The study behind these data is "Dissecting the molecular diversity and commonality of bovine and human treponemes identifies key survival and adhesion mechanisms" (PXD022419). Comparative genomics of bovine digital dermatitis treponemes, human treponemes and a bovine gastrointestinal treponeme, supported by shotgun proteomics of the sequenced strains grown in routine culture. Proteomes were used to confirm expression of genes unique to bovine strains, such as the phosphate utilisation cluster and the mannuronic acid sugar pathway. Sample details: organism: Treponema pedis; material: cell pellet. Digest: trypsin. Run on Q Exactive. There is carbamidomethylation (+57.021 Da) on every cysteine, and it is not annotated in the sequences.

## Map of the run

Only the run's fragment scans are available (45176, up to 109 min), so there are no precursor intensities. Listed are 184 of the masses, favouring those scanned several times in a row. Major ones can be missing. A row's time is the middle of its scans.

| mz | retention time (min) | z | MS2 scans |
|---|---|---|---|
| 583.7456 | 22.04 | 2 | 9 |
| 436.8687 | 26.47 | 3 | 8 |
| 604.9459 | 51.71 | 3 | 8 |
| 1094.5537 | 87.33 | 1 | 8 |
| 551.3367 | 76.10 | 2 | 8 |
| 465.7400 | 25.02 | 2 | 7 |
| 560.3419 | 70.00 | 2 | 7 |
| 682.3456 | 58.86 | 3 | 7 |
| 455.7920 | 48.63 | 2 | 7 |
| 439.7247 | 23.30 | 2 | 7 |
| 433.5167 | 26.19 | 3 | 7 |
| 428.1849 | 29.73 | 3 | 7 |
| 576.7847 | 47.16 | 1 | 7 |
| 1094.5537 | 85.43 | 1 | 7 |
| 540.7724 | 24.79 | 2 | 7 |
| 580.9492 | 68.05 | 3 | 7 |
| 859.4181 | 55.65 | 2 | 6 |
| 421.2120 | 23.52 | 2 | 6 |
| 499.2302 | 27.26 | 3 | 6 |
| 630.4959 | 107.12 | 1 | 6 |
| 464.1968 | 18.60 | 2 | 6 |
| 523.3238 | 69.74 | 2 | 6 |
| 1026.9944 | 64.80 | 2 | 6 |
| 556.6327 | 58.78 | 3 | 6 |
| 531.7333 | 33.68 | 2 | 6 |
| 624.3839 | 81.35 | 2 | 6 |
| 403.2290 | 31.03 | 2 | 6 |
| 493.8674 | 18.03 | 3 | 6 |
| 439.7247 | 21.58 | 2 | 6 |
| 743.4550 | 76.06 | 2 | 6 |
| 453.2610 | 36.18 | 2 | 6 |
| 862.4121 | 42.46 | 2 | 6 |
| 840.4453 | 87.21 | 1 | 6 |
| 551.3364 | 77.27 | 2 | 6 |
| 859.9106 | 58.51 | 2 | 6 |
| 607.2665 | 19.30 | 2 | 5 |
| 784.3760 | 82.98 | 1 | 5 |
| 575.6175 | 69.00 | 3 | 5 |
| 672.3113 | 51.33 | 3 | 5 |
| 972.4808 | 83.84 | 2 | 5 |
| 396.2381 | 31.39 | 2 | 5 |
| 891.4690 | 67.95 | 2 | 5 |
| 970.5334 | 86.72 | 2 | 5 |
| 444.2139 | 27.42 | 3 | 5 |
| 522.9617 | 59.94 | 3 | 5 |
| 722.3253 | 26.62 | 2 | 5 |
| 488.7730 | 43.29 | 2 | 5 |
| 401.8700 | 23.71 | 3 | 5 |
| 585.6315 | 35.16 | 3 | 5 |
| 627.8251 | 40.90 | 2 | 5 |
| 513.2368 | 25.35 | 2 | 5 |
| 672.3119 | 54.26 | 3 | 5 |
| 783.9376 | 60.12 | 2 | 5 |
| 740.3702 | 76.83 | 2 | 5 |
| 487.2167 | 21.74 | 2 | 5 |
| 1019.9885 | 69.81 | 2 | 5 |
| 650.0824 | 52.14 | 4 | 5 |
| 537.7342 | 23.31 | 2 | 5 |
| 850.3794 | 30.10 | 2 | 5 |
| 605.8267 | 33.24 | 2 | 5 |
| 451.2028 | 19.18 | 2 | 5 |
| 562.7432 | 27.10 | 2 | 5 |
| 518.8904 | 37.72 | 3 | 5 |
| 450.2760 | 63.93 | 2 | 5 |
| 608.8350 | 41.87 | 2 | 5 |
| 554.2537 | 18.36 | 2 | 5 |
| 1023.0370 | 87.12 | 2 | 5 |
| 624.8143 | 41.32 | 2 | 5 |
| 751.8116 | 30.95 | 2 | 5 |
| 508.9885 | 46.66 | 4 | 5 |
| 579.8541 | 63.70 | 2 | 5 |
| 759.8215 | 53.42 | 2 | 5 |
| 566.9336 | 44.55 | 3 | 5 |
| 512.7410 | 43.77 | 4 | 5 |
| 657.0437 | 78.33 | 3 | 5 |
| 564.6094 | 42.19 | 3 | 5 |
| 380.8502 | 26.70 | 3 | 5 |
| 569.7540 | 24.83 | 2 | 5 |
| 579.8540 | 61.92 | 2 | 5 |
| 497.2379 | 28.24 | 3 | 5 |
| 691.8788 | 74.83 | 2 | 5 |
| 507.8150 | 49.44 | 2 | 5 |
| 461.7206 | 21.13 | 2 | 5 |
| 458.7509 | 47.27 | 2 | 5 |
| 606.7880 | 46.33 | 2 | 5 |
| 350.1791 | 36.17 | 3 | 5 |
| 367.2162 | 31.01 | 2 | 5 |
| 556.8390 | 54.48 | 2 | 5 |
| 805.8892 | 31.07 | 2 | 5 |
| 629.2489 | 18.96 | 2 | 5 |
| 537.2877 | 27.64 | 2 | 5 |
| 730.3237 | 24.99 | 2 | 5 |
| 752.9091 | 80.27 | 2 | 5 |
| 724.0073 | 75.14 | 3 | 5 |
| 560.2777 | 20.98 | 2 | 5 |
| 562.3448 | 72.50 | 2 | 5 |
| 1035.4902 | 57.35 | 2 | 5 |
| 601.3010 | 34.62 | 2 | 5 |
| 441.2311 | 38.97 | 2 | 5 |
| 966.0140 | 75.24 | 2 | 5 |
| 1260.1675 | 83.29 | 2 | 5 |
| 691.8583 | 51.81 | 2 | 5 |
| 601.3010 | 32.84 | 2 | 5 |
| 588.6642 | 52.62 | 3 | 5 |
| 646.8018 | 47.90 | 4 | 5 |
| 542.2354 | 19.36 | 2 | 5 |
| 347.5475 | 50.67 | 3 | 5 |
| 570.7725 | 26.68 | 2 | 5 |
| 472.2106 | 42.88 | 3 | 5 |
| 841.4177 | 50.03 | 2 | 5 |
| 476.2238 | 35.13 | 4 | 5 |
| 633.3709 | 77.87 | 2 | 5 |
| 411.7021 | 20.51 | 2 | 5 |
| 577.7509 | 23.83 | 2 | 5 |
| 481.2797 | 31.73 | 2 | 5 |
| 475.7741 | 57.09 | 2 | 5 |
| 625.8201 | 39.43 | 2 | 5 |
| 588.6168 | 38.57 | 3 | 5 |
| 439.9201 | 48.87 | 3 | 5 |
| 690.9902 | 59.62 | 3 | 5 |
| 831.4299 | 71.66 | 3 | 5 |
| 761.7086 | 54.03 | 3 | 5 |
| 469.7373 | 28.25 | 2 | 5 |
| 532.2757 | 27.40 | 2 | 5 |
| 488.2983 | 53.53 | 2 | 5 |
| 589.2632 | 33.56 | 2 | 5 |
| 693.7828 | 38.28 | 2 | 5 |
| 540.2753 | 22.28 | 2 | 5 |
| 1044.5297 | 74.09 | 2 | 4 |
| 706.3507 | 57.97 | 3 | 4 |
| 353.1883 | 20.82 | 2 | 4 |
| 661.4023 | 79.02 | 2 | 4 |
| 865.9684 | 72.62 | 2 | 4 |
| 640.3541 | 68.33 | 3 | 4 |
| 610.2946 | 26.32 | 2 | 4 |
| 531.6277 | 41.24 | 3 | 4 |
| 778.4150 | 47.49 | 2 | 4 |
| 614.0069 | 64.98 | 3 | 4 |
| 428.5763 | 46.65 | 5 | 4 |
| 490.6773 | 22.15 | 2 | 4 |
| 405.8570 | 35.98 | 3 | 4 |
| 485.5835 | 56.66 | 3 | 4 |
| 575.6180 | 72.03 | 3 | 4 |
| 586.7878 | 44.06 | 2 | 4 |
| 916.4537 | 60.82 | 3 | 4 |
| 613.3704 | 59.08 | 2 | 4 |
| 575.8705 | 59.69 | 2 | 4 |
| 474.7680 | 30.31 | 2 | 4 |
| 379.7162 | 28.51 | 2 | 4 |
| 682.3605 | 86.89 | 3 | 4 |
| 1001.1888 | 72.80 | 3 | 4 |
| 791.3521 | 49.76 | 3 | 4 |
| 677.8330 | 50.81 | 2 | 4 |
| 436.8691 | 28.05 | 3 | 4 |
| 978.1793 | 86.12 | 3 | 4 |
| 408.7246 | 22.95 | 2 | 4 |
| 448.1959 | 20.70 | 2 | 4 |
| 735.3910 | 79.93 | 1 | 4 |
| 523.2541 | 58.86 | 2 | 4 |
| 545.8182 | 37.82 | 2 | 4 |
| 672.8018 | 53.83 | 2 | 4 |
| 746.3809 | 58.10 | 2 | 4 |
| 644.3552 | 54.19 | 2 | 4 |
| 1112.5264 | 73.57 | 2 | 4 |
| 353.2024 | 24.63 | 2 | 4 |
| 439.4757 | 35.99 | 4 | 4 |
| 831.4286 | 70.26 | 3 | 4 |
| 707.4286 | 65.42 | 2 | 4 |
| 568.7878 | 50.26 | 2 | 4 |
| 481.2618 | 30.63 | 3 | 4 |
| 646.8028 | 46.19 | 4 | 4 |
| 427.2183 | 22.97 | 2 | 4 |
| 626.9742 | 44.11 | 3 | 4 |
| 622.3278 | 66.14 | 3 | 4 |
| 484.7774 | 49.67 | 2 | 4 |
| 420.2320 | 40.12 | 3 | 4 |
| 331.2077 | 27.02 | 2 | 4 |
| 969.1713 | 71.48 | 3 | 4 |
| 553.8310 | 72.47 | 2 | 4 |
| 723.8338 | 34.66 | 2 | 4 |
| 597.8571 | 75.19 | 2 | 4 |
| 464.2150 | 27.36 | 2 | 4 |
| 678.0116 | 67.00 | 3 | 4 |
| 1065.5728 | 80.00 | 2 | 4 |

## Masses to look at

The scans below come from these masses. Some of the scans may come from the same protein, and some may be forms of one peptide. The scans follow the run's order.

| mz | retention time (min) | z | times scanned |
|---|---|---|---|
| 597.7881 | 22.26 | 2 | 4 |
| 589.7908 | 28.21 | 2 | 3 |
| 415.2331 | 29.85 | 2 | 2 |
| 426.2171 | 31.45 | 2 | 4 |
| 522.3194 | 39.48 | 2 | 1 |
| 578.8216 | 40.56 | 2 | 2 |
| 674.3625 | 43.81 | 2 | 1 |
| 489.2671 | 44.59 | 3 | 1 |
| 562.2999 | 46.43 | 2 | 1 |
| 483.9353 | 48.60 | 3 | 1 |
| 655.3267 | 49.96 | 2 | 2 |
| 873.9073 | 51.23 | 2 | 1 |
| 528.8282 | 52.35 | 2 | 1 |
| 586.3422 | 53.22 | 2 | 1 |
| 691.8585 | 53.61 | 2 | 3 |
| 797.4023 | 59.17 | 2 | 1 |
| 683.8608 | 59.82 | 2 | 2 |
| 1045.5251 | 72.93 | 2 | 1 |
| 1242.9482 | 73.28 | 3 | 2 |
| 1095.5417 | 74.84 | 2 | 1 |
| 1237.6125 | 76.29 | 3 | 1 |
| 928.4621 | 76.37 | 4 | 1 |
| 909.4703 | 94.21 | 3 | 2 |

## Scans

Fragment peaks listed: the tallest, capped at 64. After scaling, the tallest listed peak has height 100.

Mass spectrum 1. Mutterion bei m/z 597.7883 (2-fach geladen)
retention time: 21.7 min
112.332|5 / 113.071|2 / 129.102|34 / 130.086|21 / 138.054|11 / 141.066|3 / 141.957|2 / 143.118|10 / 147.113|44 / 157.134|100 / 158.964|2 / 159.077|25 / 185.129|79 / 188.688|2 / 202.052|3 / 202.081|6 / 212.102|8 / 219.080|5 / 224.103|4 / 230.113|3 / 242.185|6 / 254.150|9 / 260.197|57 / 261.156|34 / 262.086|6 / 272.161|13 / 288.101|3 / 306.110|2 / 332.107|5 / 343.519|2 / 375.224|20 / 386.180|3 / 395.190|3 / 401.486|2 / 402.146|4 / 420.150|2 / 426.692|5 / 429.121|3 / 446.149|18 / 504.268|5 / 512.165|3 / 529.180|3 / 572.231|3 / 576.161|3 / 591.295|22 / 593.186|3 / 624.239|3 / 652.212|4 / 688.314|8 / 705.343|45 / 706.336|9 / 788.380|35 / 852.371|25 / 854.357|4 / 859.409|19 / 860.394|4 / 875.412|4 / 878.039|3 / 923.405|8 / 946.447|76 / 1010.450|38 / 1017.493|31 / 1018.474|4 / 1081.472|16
Fragment ions: 147.113: y(1) +K, 260.197: y(2) +L, 375.224: y(3) +D, 504.268: y(4) +E, 591.295: y(5) +S, 705.343: y(6) +N, 852.371: y(7) +M[+15.9949], 426.692: y(7)^2+, 923.405: y(8) +A, 1010.450: y(9) +S, 1081.472: y(10) +A, 185.129: b(2) +IA, 272.161: b(3) +S, 129.102: y(1)-H2O, 130.086: y(1)-NH3, 242.185: y(2)-H2O, 688.314: y(6)-NH3, 788.380: y(7)-CH4SO, 946.447: y(9)-CH4SO, 254.150: b(3)-H2O, 157.134: a(2), 141.066: internal AS-H2O, 159.077: internal AS, 202.081: internal NS, 212.102: internal ASA-H2O, 219.080: internal AM[+15.9949], 230.113: internal ASA, 262.086: internal M[+15.9949]N, 288.101: internal SAM[+15.9949]-H2O, 306.110: internal SAM[+15.9949], 332.107: internal SED, 446.149: internal NSED
What it could be: {"IASAM[+15.9949]NSEDLK": 0.99}
Protein: Chemotaxis protein CheX (cheX, S5ZTX7, Treponema pedis)

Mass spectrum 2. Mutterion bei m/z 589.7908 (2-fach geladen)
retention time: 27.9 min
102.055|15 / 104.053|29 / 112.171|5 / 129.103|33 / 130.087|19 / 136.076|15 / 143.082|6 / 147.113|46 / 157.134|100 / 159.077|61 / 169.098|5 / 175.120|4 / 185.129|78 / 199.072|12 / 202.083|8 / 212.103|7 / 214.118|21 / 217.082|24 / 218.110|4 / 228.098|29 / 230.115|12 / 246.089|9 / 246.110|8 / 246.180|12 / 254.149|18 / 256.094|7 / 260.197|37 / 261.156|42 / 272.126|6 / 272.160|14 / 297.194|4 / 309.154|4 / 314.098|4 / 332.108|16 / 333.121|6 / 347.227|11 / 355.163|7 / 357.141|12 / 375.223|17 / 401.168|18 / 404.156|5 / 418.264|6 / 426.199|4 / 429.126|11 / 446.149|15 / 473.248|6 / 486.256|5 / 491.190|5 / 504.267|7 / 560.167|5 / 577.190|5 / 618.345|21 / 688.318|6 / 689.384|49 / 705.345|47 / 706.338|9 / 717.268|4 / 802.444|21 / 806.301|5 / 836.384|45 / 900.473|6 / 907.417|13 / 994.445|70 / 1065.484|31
Relative to scan 1, this peptide measures about 16.00 Da lighter. Recurring here: scan 1's b(2), b(3), y(1), y(2), y(3), y(4) and y(6). Shifted by that mass: scan 1's y(7) to 836.384, y(8) to 907.417, y(9) to 994.445, y(10) to 1065.484.
Fragment ions: 147.113: y(1) +K, 260.197: y(2) +L, 375.223: y(3) +D, 504.267: y(4) +E, 705.345: y(6) +NS, 836.384: y(7) +M, 907.417: y(8) +A, 994.445: y(9) +S, 1065.484: y(10) +A, 185.129: b(2) +IA, 272.160: b(3) +S, 129.103: y(1)-H2O, 130.087: y(1)-NH3, 486.256: y(4)-H2O, 688.318: y(6)-NH3, 254.149: b(3)-H2O, 157.134: a(2), 199.072: internal SE-H2O, 202.083: internal NS, 212.103: internal ASA-H2O, 217.082: internal SE, 230.115: internal ASA, 246.089: internal MN, 314.098: internal SED-H2O, 332.108: internal SED, 333.121: internal MNS, 446.149: internal NSED, 102.055: imm(E), 104.053: imm(M)
What it could be: {"IASAMNSEDLK": 0.99}
Protein: Chemotaxis protein CheX (cheX, S5ZTX7, Treponema pedis)
Probably mixed in: TGSELAAEATVK, charge 2, m/z 588.81; its peaks: 159.077: b(2), 246.110: b(3), 246.180: y(2), 347.227: y(3), 418.264: y(4), 618.345: y(6), 689.384: y(7)

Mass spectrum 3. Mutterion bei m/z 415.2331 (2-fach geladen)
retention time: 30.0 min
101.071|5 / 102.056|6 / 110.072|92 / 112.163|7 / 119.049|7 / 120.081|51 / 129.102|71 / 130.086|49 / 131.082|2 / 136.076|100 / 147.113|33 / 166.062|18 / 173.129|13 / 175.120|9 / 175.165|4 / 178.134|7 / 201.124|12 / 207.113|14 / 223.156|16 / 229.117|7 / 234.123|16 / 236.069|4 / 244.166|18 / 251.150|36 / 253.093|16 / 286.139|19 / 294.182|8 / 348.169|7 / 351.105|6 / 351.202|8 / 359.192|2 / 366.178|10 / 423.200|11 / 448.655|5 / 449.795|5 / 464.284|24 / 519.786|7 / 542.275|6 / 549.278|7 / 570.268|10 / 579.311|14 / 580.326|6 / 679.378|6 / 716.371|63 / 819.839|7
Fragment ions: 147.113: y(1) +K, 294.182: y(2) +F, 351.202: y(3) +G, 464.284: y(4) +L, 579.311: y(5) +D, 716.371: y(6) +H, 251.150: b(2) +LH, 366.178: b(3) +D, 129.102: y(1)-H2O, 130.086: y(1)-NH3, 348.169: b(3)-H2O, 223.156: a(2), 201.124: internal DL-CO, 229.117: internal DL, 253.093: internal HD, 286.139: internal DLG, 423.200: internal HDLG, 110.072: imm(H), 120.081: imm(F)
What it could be: {"LHDLGFK": 0.99}
Protein: Chemotaxis protein CheX (cheX, S5ZTX7, Treponema pedis)

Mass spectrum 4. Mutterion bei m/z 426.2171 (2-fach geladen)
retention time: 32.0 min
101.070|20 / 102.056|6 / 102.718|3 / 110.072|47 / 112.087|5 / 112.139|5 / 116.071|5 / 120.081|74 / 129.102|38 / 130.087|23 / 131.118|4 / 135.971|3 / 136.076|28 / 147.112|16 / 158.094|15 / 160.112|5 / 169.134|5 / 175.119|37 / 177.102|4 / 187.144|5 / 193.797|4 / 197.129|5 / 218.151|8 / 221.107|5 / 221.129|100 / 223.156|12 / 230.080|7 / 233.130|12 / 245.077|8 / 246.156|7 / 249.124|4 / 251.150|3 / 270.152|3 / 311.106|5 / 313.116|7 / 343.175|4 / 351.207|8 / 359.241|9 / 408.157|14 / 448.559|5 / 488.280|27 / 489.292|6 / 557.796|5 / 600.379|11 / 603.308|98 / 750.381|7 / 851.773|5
Fragment ions: 175.119: y(1) +R, 246.156: y(2) +A, 359.241: y(3) +L, 488.280: y(4) +E, 603.308: y(5) +D, 750.381: y(6) +F, 249.124: b(2) +TF, 158.094: y(1)-NH3, 221.129: a(2), 245.077: internal DE, 102.056: imm(E), 112.087: imm(R-NH3), 120.081: imm(F)
What it could be: {"TFDELAR": 0.99}
Protein: Chemotaxis protein CheX (cheX, S5ZTX7, Treponema pedis)

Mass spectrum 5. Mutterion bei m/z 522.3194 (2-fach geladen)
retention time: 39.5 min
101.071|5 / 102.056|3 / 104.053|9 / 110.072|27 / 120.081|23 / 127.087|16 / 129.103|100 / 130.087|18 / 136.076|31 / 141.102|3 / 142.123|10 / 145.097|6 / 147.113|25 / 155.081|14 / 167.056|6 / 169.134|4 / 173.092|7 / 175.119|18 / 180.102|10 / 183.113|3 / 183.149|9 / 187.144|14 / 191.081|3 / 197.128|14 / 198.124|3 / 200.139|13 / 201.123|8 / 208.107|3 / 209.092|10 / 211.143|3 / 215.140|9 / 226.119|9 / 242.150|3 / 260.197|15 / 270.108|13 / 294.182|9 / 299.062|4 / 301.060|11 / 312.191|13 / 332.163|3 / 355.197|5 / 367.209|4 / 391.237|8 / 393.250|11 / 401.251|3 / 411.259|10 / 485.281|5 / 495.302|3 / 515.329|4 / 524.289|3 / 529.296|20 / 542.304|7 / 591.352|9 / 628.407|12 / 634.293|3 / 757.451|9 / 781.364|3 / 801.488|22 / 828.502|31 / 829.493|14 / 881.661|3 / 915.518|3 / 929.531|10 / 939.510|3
Fragment ions: 147.113: y(1) +K, 260.197: y(2) +L, 391.237: y(3) +M, 591.352: y(5) +TV, 801.488: y(7) +PI, 401.251: y(7)^2+, 129.103: y(1)-H2O, 130.087: y(1)-NH3, 226.119: b(2)-NH3, 104.053: imm(M)
What it could be: {"KNPITVMLK": 0.99}
Protein: Sodium/dicarboxylate symporter (TPE_0759, S5ZT12, Treponema pedis)

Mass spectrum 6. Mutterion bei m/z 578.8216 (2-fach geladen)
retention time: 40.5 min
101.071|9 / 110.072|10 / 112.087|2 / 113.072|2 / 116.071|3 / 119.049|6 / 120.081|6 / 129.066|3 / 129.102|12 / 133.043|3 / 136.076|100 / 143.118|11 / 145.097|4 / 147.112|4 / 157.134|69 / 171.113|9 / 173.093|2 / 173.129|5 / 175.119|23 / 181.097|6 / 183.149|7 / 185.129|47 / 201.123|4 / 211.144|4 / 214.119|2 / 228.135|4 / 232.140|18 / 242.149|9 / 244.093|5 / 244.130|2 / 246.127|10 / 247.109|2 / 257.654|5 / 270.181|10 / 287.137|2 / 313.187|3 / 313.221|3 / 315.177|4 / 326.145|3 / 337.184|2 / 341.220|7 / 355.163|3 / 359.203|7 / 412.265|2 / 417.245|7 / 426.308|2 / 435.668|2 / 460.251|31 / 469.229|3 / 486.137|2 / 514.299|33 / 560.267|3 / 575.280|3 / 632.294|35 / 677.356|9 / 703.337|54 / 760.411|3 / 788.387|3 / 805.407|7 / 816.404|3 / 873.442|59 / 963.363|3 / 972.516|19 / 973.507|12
Fragment ions: 175.119: y(1) +R, 232.140: y(2) +G, 460.251: y(4) +VE, 575.280: y(5) +D, 632.294: y(6) +G, 703.337: y(7) +A, 873.442: y(9) +GL, 972.516: y(10) +V, 185.129: b(2) +AI, 341.220: b(4) +VG, 157.134: a(2), 313.221: a(4), 101.071: internal AG-CO, 129.066: internal AG, 143.118: internal GL-CO, 171.113: internal GL, 242.149: internal GLA, 244.093: internal AGD, 270.181: internal IVG, 112.087: imm(R-NH3)
What it could be: {"AIVGLAGDVEGR": 0.98}
Protein: Chemotaxis protein CheX (cheX, S5ZTX7, Treponema pedis)

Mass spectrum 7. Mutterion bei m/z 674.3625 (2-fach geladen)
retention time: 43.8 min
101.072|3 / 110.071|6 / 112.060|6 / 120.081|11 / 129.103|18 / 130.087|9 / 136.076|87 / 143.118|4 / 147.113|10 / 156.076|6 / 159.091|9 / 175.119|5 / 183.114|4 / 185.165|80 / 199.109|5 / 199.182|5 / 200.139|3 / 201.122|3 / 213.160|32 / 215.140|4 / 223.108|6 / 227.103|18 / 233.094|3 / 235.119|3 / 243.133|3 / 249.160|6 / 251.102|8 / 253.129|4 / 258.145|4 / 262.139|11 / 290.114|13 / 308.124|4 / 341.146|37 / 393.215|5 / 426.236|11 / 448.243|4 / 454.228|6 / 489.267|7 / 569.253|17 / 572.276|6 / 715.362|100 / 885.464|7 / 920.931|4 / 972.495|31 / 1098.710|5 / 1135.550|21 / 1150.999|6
Fragment ions: 147.113: y(1) +K, 262.139: y(2) +D, 489.267: y(4) +NI, 715.362: y(6) +PE, 885.464: y(8) +GL, 972.495: y(9) +S, 1135.550: y(10) +Y, 213.160: b(2) +VL, 129.103: y(1)-H2O, 130.087: y(1)-NH3, 185.165: a(2), 199.109: internal PE-CO, 223.108: internal YS-CO, 227.103: internal PE, 233.094: internal YS-H2O, 251.102: internal YS, 258.145: internal SGL, 290.114: internal YSG-H2O, 308.124: internal YSG, 341.146: internal PEN, 454.228: internal LPEN, 569.253: internal PENID, 136.076: imm(Y)
What it could be: {"VLYSGLPENIDK": 0.99}
Protein: Polyprenyl synthetase (TPE_1866, S5ZVL3, Treponema pedis)

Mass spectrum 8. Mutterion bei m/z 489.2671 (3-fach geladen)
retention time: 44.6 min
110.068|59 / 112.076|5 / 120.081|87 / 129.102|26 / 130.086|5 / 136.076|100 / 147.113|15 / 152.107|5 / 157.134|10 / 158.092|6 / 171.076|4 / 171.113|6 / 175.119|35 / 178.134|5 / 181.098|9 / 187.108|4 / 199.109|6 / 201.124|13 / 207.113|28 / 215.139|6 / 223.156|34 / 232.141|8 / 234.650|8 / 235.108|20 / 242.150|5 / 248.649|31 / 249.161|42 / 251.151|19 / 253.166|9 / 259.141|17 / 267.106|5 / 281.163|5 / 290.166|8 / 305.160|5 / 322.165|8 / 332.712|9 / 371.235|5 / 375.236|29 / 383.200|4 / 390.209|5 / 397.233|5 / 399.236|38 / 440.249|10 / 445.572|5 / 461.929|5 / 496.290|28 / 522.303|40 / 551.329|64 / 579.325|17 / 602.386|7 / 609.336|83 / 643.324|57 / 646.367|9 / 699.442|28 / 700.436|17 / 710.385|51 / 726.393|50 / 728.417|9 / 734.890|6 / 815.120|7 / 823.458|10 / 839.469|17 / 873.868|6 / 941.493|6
Fragment ions: 175.119: y(1) +R, 375.236: y(3) +VT, 522.303: y(4) +F, 609.336: y(5) +S, 710.385: y(6) +T, 399.236: b(3) +LRE, 496.290: b(4) +P, 248.649: b(4)^2+, 643.324: b(5) +M[+15.9949], 322.165: b(5)^2+, 158.092: y(1)-NH3, 259.141: y(2)-NH3, 253.166: b(2)-NH3, 579.325: b(5)-CH4SO, 371.235: a(3), 201.124: internal VT, 207.113: internal SF-CO, 215.139: internal LT, 235.108: internal SF, 120.081: imm(F)
What it could be: {"LREPM[+15.9949]LTSFVTR": 0.99}
Protein: Sodium/dicarboxylate symporter (TPE_0759, S5ZT12, Treponema pedis)

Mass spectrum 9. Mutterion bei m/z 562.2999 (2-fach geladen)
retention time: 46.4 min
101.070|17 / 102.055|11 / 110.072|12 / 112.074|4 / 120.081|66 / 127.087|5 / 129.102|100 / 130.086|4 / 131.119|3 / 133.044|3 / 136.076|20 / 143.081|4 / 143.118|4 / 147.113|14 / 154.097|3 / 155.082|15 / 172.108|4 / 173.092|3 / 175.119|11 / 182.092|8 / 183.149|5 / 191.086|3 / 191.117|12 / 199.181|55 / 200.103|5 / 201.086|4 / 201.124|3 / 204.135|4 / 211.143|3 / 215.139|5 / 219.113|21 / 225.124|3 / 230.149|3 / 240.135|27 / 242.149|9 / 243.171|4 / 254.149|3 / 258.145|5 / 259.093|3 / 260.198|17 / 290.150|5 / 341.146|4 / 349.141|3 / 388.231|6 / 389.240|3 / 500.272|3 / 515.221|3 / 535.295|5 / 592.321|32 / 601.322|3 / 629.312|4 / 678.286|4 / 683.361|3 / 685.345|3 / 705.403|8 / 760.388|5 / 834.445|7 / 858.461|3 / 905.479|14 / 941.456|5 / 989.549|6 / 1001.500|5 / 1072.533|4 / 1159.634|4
Fragment ions: 175.119: y(1) +R, 388.231: y(4) +AAA, 535.295: y(5) +F, 592.321: y(6) +G, 705.403: y(7) +L, 834.445: y(8) +E, 905.479: y(9) +A, 219.113: b(2) +FA, 290.150: b(3) +A, 191.117: a(2), 102.055: imm(E), 120.081: imm(F)
What it could be: {"FAAELGFAAAR": 0.99}
Protein: Polyprenyl synthetase (TPE_1866, S5ZVL3, Treponema pedis)

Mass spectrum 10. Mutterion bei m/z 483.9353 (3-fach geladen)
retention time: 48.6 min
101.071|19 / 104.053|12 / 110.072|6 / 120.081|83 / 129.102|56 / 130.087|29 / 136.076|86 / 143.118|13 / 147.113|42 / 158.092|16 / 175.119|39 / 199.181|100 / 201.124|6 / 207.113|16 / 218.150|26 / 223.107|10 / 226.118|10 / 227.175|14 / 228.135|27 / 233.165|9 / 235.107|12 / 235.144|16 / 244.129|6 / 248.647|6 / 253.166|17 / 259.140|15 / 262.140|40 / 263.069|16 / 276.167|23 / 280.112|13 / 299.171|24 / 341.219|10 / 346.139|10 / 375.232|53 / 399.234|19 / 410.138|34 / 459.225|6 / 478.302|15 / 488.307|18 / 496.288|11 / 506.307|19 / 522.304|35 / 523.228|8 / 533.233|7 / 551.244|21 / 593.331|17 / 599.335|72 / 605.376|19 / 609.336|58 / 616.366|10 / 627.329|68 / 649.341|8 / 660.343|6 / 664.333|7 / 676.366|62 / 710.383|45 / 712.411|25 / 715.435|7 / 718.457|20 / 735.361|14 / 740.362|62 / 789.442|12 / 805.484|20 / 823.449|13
Compared with scan 8, the neutral mass is about 16.00 Da lighter. Recurring here: that scan's b(3), b(4), b(4)^2+, y(1), y(3), y(4), y(5) and y(6). Shifted by that mass: that scan's b(5) to 627.329.
Fragment ions: 175.119: y(1) +R, 276.167: y(2) +T, 375.232: y(3) +V, 522.304: y(4) +F, 609.336: y(5) +S, 710.383: y(6) +T, 399.234: b(3) +LRE, 496.288: b(4) +P, 248.647: b(4)^2+, 627.329: b(5) +M, 158.092: y(1)-NH3, 259.140: y(2)-NH3, 660.343: y(11)-NH3^2+, 253.166: b(2)-NH3, 823.449: b(7)-H2O, 599.335: a(5), 104.053: imm(M), 120.081: imm(F)
What it could be: {"LREPMLTSFVTR": 0.99}
Protein: Sodium/dicarboxylate symporter (TPE_0759, S5ZT12, Treponema pedis)

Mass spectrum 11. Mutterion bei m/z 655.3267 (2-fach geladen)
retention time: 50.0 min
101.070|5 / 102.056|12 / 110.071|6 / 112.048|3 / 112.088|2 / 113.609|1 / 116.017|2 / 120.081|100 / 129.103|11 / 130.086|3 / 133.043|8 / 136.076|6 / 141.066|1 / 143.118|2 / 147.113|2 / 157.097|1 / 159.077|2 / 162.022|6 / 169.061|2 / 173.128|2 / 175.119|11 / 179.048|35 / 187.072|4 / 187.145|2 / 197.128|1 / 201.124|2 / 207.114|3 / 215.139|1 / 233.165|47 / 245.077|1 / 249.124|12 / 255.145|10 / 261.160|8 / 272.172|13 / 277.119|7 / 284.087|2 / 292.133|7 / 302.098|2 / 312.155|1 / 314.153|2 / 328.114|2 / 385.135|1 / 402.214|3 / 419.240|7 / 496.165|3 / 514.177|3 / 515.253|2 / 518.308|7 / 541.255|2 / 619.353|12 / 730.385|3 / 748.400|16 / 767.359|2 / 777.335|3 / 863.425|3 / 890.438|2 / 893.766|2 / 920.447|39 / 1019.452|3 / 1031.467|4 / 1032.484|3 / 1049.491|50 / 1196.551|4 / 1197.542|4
Fragment ions: 175.119: y(1) +R, 272.172: y(2) +P, 419.240: y(3) +F, 518.308: y(4) +V, 619.353: y(5) +T, 748.400: y(6) +E, 863.425: y(7) +D, 920.447: y(8) +G, 1049.491: y(9) +E, 1196.551: y(10) +F, 261.160: b(2) +LF, 255.145: y(2)-NH3, 402.214: y(3)-NH3, 730.385: y(6)-H2O, 233.165: a(2), 159.077: internal EG-CO, 169.061: internal EG-H2O, 173.128: internal TV-CO, 187.072: internal EG, 201.124: internal TV, 245.077: internal DE, 249.124: internal FE-CO, 277.119: internal FE, 284.087: internal EGD-H2O, 302.098: internal EGD, 102.056: imm(E), 112.088: imm(R-NH3), 120.081: imm(F)
What it could be: {"LFEGDETVFPR": 0.99}
Protein: CarB (TPE_2487, S6A950, Treponema pedis)

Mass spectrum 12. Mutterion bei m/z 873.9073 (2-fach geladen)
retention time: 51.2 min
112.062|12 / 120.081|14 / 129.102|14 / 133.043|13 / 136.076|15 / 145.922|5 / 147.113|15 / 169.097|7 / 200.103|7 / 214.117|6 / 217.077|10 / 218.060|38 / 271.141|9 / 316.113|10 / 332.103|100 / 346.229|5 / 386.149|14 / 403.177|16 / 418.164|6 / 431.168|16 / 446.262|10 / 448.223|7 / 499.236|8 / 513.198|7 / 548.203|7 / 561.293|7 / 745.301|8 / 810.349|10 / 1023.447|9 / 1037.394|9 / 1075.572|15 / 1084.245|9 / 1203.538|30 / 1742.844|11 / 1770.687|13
Fragment ions: 147.113: y(1) +K, 446.262: y(4) +EAV, 561.293: y(5) +D, 1203.538: y(11), 218.060: b(2) +CG, 332.103: b(3) +N, 431.168: b(4) +V, 1023.447: b(10), 129.102: y(1)-H2O, 133.043: a(1), 403.177: a(4), 214.117: internal NV, 271.141: internal GNV, 316.113: internal DEA, 513.198: internal FSYD, 120.081: imm(F), 136.076: imm(Y)
What it could be: {"CGNVLSSAFSYDEAVK": 0.99}
Protein: CarB (TPE_2487, S6A950, Treponema pedis)

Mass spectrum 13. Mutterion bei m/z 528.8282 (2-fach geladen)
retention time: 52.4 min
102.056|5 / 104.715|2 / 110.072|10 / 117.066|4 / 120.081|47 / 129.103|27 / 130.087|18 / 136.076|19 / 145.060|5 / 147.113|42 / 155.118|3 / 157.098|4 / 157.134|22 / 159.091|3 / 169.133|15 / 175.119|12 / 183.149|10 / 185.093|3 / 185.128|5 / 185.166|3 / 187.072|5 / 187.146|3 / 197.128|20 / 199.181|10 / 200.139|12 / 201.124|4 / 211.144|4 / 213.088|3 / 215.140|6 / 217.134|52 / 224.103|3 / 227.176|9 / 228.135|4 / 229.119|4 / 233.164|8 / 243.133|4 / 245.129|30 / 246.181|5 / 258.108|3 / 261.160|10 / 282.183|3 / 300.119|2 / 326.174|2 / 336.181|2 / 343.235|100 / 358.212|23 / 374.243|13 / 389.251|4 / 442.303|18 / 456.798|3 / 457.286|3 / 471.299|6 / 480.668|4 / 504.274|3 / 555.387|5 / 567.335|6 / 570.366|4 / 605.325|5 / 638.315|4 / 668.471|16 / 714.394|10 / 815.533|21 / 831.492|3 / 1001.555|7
Fragment ions: 147.113: y(1) +K, 246.181: y(2) +V, 343.235: y(3) +P, 442.303: y(4) +V, 555.387: y(5) +I, 668.471: y(6) +L, 815.533: y(7) +F, 456.798: y(8)^2+ +P, 145.060: b(2) +GS, 129.103: y(1)-H2O, 130.087: y(1)-NH3, 224.103: b(3)-H2O, 117.066: a(2), 358.212: internal PFL, 374.243: internal FLI, 471.299: internal PFLI, 570.366: internal PFLIV, 120.081: imm(F)
What it could be: {"GSPFLIVPVK": 0.99}
Protein: CarB (TPE_2487, S6A950, Treponema pedis)

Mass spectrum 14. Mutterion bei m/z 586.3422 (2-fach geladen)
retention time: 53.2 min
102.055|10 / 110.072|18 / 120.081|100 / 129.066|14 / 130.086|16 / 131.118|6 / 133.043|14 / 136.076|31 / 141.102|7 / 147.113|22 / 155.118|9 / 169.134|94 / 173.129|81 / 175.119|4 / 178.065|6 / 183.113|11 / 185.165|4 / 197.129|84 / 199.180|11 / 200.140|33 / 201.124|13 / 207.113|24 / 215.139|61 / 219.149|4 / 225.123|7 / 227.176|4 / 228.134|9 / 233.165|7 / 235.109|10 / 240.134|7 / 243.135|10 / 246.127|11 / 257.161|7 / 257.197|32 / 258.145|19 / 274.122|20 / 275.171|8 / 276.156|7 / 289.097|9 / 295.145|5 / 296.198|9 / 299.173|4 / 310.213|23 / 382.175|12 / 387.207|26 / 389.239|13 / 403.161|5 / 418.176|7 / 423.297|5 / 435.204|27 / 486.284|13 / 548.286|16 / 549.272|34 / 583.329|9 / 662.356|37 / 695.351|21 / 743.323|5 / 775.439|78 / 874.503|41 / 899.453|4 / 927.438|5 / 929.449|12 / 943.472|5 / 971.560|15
Fragment ions: 147.113: y(1) +K, 276.156: y(2) +E, 389.239: y(3) +I, 549.272: y(4) +C, 662.356: y(5) +L, 775.439: y(6) +I, 874.503: y(7) +V, 971.560: y(8) +P, 486.284: y(8)^2+, 201.124: b(2) +SL, 130.086: y(1)-NH3, 258.145: y(2)-H2O, 183.113: b(2)-H2O, 173.129: a(2), 310.213: internal LPV, 387.207: internal ILC, 423.297: internal LPVI, 583.329: internal PVILC, 102.055: imm(E), 133.043: imm(C(cam))
What it could be: {"SLPVILCIEK": 0.99}
Protein: Polyprenyl synthetase (TPE_1866, S5ZVL3, Treponema pedis)

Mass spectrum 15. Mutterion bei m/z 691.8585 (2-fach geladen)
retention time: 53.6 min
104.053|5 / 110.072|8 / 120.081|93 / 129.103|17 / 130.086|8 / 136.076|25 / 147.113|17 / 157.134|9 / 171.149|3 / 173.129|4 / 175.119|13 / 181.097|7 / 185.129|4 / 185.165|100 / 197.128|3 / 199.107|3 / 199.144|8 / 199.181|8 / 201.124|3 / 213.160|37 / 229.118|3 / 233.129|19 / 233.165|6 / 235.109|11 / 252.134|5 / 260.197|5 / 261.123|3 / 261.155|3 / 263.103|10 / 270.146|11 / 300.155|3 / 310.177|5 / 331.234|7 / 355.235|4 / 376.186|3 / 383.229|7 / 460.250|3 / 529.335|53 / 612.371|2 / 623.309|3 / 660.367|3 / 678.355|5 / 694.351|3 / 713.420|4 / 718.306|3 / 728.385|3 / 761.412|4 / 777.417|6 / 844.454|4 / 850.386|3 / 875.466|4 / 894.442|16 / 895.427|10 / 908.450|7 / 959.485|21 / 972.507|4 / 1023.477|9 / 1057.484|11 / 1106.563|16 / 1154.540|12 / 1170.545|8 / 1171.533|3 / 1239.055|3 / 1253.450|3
Fragment ions: 147.113: y(1) +K, 260.197: y(2) +L, 331.234: y(3) +A, 529.335: y(5) +PT, 777.417: y(7) +TM[+15.9949], 1023.477: y(9) +DM, 1170.545: y(10) +F, 213.160: b(2) +VI, 129.103: y(1)-H2O, 130.086: y(1)-NH3, 612.371: y(6)-CH4SO, 713.420: y(7)-CH4SO, 844.454: y(8)-CH4SO, 959.485: y(9)-CH4SO, 1106.563: y(10)-CH4SO, 185.165: a(2), 157.134: internal AL-CO, 181.097: internal PT-H2O, 185.129: internal AL, 199.107: internal PT, 235.109: internal FD-CO, 252.134: internal PTA-H2O, 263.103: internal FD, 270.146: internal PTA, 376.186: internal IFD, 383.229: internal PTAL, 104.053: imm(M), 120.081: imm(F)
What it could be: {"VIFDMTM[+15.9949]PTALK": 0.50, "VIFDM[+15.9949]TMPTALK": 0.45}
The site of the modification is ambiguous.
Protein: Chemotaxis protein CheX (cheX, S5ZTX7, Treponema pedis)

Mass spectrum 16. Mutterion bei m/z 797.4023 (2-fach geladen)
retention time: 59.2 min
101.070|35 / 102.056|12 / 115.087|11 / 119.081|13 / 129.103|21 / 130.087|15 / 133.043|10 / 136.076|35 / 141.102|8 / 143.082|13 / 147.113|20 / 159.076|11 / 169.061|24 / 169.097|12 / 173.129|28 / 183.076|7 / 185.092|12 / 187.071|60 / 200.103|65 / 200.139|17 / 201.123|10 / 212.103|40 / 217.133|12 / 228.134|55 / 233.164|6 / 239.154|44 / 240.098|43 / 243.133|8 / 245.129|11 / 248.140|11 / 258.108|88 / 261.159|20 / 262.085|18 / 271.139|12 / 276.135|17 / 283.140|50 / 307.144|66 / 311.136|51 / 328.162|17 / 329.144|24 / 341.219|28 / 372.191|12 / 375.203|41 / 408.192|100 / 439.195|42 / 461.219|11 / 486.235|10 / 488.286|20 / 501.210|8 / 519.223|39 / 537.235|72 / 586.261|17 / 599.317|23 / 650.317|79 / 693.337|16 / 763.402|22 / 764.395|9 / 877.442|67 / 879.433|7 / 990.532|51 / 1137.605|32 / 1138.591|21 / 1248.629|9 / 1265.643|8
Fragment ions: 147.113: y(1) +K, 307.144: y(2) +C, 408.192: y(3) +T, 537.235: y(4) +E, 650.317: y(5) +I, 763.402: y(6) +I, 877.442: y(7) +N, 990.532: y(8) +L, 1137.605: y(9) +F, 187.071: b(2) +EG, 258.108: b(3) +A, 329.144: b(4) +A, 129.103: y(1)-H2O, 130.087: y(1)-NH3, 519.223: y(4)-H2O, 1248.629: y(10)-NH3, 169.061: b(2)-H2O, 240.098: b(3)-H2O, 311.136: b(4)-H2O, 439.195: b(5)-H2O, 586.261: b(6)-H2O, 102.056: a(1), 159.076: a(2), 115.087: internal AA-CO, 143.082: internal AA, 200.103: internal AQ, 200.139: internal LN-CO, 228.134: internal LN, 233.164: internal FL-CO, 243.133: internal IE, 248.140: internal QF-CO, 261.159: internal FL, 262.085: internal TC, 271.139: internal AAQ, 276.135: internal QF, 328.162: internal GAAQ, 341.219: internal LNI, 375.203: internal FLN, 488.286: internal FLNI, 101.070: imm(Q), 133.043: imm(C(cam))
What it could be: {"EGAAQFLNIIETCK": 0.99}
Protein: Sodium/dicarboxylate symporter (TPE_0759, S5ZT12, Treponema pedis)

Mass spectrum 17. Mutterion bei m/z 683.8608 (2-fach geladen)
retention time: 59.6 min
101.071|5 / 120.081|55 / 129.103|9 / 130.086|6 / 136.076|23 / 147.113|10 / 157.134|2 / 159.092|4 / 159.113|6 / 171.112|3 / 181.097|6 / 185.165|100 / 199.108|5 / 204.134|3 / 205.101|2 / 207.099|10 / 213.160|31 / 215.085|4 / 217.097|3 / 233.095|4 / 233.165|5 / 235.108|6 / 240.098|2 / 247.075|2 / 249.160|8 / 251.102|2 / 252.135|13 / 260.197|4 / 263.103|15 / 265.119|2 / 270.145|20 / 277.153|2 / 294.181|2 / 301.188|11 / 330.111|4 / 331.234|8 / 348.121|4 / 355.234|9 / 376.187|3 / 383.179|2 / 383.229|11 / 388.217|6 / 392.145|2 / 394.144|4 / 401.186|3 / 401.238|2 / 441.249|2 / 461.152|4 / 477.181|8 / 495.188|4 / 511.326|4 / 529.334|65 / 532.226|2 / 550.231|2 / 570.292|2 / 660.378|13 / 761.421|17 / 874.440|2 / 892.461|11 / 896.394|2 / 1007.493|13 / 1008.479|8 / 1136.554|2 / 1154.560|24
Fragment ions: 147.113: y(1) +K, 260.197: y(2) +L, 331.234: y(3) +A, 529.334: y(5) +PT, 660.378: y(6) +M, 761.421: y(7) +T, 892.461: y(8) +M, 1007.493: y(9) +D, 1154.560: y(10) +F, 213.160: b(2) +VI, 129.103: y(1)-H2O, 130.086: y(1)-NH3, 511.326: y(5)-H2O, 1136.554: y(10)-H2O, 185.165: a(2), 171.112: internal PT-CO, 181.097: internal PT-H2O, 199.108: internal PT, 205.101: internal MT-CO, 215.085: internal MT-H2O, 233.095: internal MT, 235.108: internal FD-CO, 247.075: internal DM, 252.135: internal PTA-H2O, 263.103: internal FD, 270.145: internal PTA, 330.111: internal DMT-H2O, 348.121: internal DMT, 376.187: internal IFD, 383.229: internal PTAL, 394.144: internal FDM, 401.186: internal MPTA, 495.188: internal FDMT, 120.081: imm(F)
What it could be: {"VIFDMTMPTALK": 0.99}
Protein: Chemotaxis protein CheX (cheX, S5ZTX7, Treponema pedis)

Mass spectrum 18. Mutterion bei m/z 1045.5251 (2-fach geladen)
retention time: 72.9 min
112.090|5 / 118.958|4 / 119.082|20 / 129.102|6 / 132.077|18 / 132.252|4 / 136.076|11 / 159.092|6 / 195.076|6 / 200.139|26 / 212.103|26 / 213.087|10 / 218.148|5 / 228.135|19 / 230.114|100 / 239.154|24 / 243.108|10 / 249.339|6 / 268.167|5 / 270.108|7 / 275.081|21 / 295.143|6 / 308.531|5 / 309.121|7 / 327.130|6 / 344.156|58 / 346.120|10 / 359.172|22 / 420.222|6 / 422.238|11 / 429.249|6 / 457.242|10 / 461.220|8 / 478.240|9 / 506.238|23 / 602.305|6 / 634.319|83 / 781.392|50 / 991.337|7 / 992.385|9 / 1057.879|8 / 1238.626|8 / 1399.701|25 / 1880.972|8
Fragment ions: 218.148: y(2) +AK, 422.238: y(4) +GF, 634.319: y(6) +PD, 781.392: y(7) +F, 1399.701: y(12), 230.114: b(2) +TQ, 344.156: b(3) +N, 457.242: b(4) +I, 129.102: y(1)-H2O, 200.139: y(2)-H2O, 212.103: b(2)-H2O, 213.087: b(2)-NH3, 327.130: b(3)-NH3, 429.249: a(4), 228.135: internal NI, 243.108: internal QN, 270.108: internal PDG, 295.143: internal FF, 359.172: internal PNF, 506.238: internal PNFF, 136.076: imm(Y)
What it could be: {"TQNIYAPNFFIFPDGFAK": 0.90}
Protein: CarB (TPE_2487, S6A950, Treponema pedis)

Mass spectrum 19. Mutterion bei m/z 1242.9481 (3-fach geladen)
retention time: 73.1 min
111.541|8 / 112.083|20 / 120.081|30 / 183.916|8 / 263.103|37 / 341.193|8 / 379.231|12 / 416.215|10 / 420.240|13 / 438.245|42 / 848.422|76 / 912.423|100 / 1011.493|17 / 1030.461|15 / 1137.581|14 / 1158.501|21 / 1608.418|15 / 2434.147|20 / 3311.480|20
Fragment ions: 341.193: y(3) +HGK, 438.245: y(4) +P, 912.423: y(8), 1011.493: y(9) +V, 263.103: b(2) +FD, 848.422: y(8)-CH4SO, 379.231: internal PPAL, 120.081: imm(F)
What it could be: {"FDLTPPALFSGDNMQISNNNIEALIVPM[+15.9949]ETPHGK": 0.60}
Protein: Chemotaxis protein CheX (cheX, S5ZTX7, Treponema pedis), if the peptide is right

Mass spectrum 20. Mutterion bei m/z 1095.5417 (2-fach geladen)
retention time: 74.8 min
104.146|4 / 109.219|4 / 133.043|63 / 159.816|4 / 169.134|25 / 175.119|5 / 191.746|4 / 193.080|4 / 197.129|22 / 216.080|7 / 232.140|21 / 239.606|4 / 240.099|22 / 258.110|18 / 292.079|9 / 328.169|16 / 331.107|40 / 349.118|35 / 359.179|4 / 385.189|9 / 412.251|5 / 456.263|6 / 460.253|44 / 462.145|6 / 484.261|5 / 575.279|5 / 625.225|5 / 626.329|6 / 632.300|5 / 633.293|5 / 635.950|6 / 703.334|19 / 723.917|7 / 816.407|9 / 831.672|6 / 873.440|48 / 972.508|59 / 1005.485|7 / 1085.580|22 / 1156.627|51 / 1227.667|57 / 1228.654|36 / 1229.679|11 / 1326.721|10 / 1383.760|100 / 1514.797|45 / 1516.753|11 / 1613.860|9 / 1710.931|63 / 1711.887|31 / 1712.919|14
Compared with scan 6, this peptide measures about 1033.44 Da heavier. The peaks in common include that scan's y(1), y(2), y(4), y(5), y(6), y(7), y(9) and y(10).
Fragment ions: 175.119: y(1) +R, 232.140: y(2) +G, 460.253: y(4) +VE, 575.279: y(5) +D, 632.300: y(6) +G, 703.334: y(7) +A, 816.407: y(8) +L, 873.440: y(9) +G, 972.508: y(10) +V, 1085.580: y(11) +I, 1156.627: y(12) +A, 1227.667: y(13) +A, 1326.721: y(14) +V, 1383.760: y(15) +G, 1514.797: y(16) +M, 1613.860: y(17) +V, 1710.931: y(18) +P, 349.118: b(3) +STC, 331.107: b(3)-H2O, 462.145: b(4)-H2O, 169.134: internal PV-CO, 197.129: internal PV, 292.079: internal CM, 328.169: internal MPV, 385.189: internal PVMG, 484.261: internal PVMGV, 133.043: imm(C(cam))
What it could be: {"STCMPVMGVAAIVGLAGDVEGR": 0.99}
Protein: Chemotaxis protein CheX (cheX, S5ZTX7, Treponema pedis)

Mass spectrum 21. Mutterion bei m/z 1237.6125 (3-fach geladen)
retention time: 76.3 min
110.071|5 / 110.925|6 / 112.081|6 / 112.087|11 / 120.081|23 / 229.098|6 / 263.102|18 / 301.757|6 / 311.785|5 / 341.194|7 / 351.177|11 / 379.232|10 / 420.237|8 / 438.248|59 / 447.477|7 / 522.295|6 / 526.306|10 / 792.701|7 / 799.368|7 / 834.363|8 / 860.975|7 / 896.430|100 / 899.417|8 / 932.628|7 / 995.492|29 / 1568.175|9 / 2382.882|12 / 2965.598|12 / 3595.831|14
Fragment ions: 341.194: y(3) +HGK, 438.248: y(4) +P, 799.368: y(7) +MET, 896.430: y(8) +P, 995.492: y(9) +V, 263.102: b(2) +FD, 420.237: y(4)-H2O, 229.098: internal PM, 379.232: internal PPAL, 526.306: internal PPALF, 110.071: imm(H), 120.081: imm(F)
What it could be: {"FDLTPPALFSGDNMQISNNNIEALIVPMETPHGK": 0.60}
Protein: Chemotaxis protein CheX (cheX, S5ZTX7, Treponema pedis), if the peptide is right

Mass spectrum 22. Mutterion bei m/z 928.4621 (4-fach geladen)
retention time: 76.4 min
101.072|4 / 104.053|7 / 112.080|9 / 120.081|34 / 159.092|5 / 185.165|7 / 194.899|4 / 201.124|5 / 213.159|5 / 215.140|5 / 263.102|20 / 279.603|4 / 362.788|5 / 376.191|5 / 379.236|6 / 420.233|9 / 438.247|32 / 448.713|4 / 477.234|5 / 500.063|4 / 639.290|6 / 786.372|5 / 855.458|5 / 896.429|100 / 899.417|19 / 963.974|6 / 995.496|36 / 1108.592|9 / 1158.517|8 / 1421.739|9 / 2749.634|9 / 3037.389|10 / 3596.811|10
Fragment ions: 438.247: y(4), 896.429: y(8), 448.713: y(8)^2+, 995.496: y(9) +V, 1108.592: y(10) +I, 1421.739: y(13) +EAL, 263.102: b(2) +FD, 376.191: b(3) +L, 477.234: b(4) +T, 855.458: b(8), 420.233: y(4)-H2O, 185.165: internal IV-CO, 201.124: internal IS, 213.159: internal IV, 215.140: internal LT, 379.236: internal PPAL, 101.072: imm(Q), 104.053: imm(M), 120.081: imm(F)
What it could be: {"FDLTPPALFSGDNMQISNNNIEALIVPMETPHGK": 0.90}
Protein: Chemotaxis protein CheX (cheX, S5ZTX7, Treponema pedis)

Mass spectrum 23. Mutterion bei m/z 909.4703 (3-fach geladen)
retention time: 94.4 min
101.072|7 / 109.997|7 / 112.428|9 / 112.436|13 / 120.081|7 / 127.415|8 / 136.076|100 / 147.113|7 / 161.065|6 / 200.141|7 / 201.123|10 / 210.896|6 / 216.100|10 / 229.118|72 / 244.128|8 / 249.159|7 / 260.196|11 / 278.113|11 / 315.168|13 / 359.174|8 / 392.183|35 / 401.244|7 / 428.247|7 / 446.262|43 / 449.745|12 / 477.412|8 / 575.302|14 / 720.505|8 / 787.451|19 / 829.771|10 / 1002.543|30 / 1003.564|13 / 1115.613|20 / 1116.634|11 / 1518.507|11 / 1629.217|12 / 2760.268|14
Fragment ions: 147.113: y(1) +K, 260.196: y(2) +I, 446.262: y(4) +GE, 575.302: y(5) +E, 787.451: y(7) +VL, 1002.543: y(9) +SQ, 1115.613: y(10) +L, 229.118: b(2) +VE, 392.183: b(3) +Y, 428.247: y(4)-H2O, 449.745: y(8)-NH3^2+, 201.123: a(2), 278.113: internal YN, 315.168: internal SQV, 101.072: imm(Q), 120.081: imm(F), 136.076: imm(Y)
What it could be: {"VEYINPFSEAAYNILSQVLEGEIK": 0.90}
Protein: Chemotaxis protein CheX (cheX, S5ZTX7, Treponema pedis)

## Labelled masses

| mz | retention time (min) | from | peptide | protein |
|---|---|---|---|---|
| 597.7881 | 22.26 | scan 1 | IASAM[+15.9949]NSEDLK | cheX |
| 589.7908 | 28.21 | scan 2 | IASAMNSEDLK | cheX |
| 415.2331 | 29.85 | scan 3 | LHDLGFK | cheX |
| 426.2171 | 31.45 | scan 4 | TFDELAR | cheX |
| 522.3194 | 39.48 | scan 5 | KNPITVMLK | Sodium/dicarboxylate symporter (S5ZT12) |
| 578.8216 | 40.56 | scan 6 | AIVGLAGDVEGR | cheX |
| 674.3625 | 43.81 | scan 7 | VLYSGLPENIDK | Polyprenyl synthetase (S5ZVL3) |
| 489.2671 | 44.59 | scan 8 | LREPM[+15.9949]LTSFVTR | Sodium/dicarboxylate symporter (S5ZT12) |
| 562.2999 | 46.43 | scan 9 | FAAELGFAAAR | Polyprenyl synthetase (S5ZVL3) |
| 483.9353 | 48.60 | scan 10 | LREPMLTSFVTR | Sodium/dicarboxylate symporter (S5ZT12) |
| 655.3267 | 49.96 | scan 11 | LFEGDETVFPR | CarB (S6A950) |
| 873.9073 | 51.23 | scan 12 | CGNVLSSAFSYDEAVK | CarB (S6A950) |
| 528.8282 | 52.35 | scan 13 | GSPFLIVPVK | CarB (S6A950) |
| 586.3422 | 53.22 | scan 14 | SLPVILCIEK | Polyprenyl synthetase (S5ZVL3) |
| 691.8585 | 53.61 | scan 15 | VIFDMTM[+15.9949]PTALK (site uncertain) | cheX |
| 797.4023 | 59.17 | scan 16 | EGAAQFLNIIETCK | Sodium/dicarboxylate symporter (S5ZT12) |
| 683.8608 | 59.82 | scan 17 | VIFDMTMPTALK | cheX |
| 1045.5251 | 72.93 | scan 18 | TQNIYAPNFFIFPDGFAK | CarB (S6A950) |
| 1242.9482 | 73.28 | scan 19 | FDLTPPALFSGDNMQISNNNIEALIVPM[+15.9949]ETPHGK (uncertain) | cheX, if the peptide is right |
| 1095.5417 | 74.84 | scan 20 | STCMPVMGVAAIVGLAGDVEGR | cheX |
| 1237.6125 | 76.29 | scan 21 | FDLTPPALFSGDNMQISNNNIEALIVPMETPHGK (uncertain) | cheX, if the peptide is right |
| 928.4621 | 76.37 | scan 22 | FDLTPPALFSGDNMQISNNNIEALIVPMETPHGK | cheX |
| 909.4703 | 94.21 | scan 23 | VEYINPFSEAAYNILSQVLEGEIK | cheX |

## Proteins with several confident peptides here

- Scans 1, 2, 3, 4, 6, 15, 17, 20, 22 and 23: 8 peptides of Chemotaxis protein CheX (cheX, S5ZTX7, Treponema pedis). These scans cover residues 3-26, 34-85 and 103-143 of its 154 residues. Scans 19 and 21 may belong here too.
- Scans 5, 8, 10 and 16: 3 peptides of Sodium/dicarboxylate symporter (TPE_0759, S5ZT12, Treponema pedis). These scans cover residues 191-204 and 270-290 of its 440 residues.
- Scans 7, 9 and 14: 3 peptides of Polyprenyl synthetase (TPE_1866, S5ZVL3, Treponema pedis). These scans cover residues 15-26, 199-209 and 257-266 of its 345 residues.
- Scans 11, 12, 13 and 18: 4 peptides of CarB (TPE_2487, S6A950, Treponema pedis). These scans cover residues 327-336, 423-433, 439-454 and 487-504 of its 600 residues.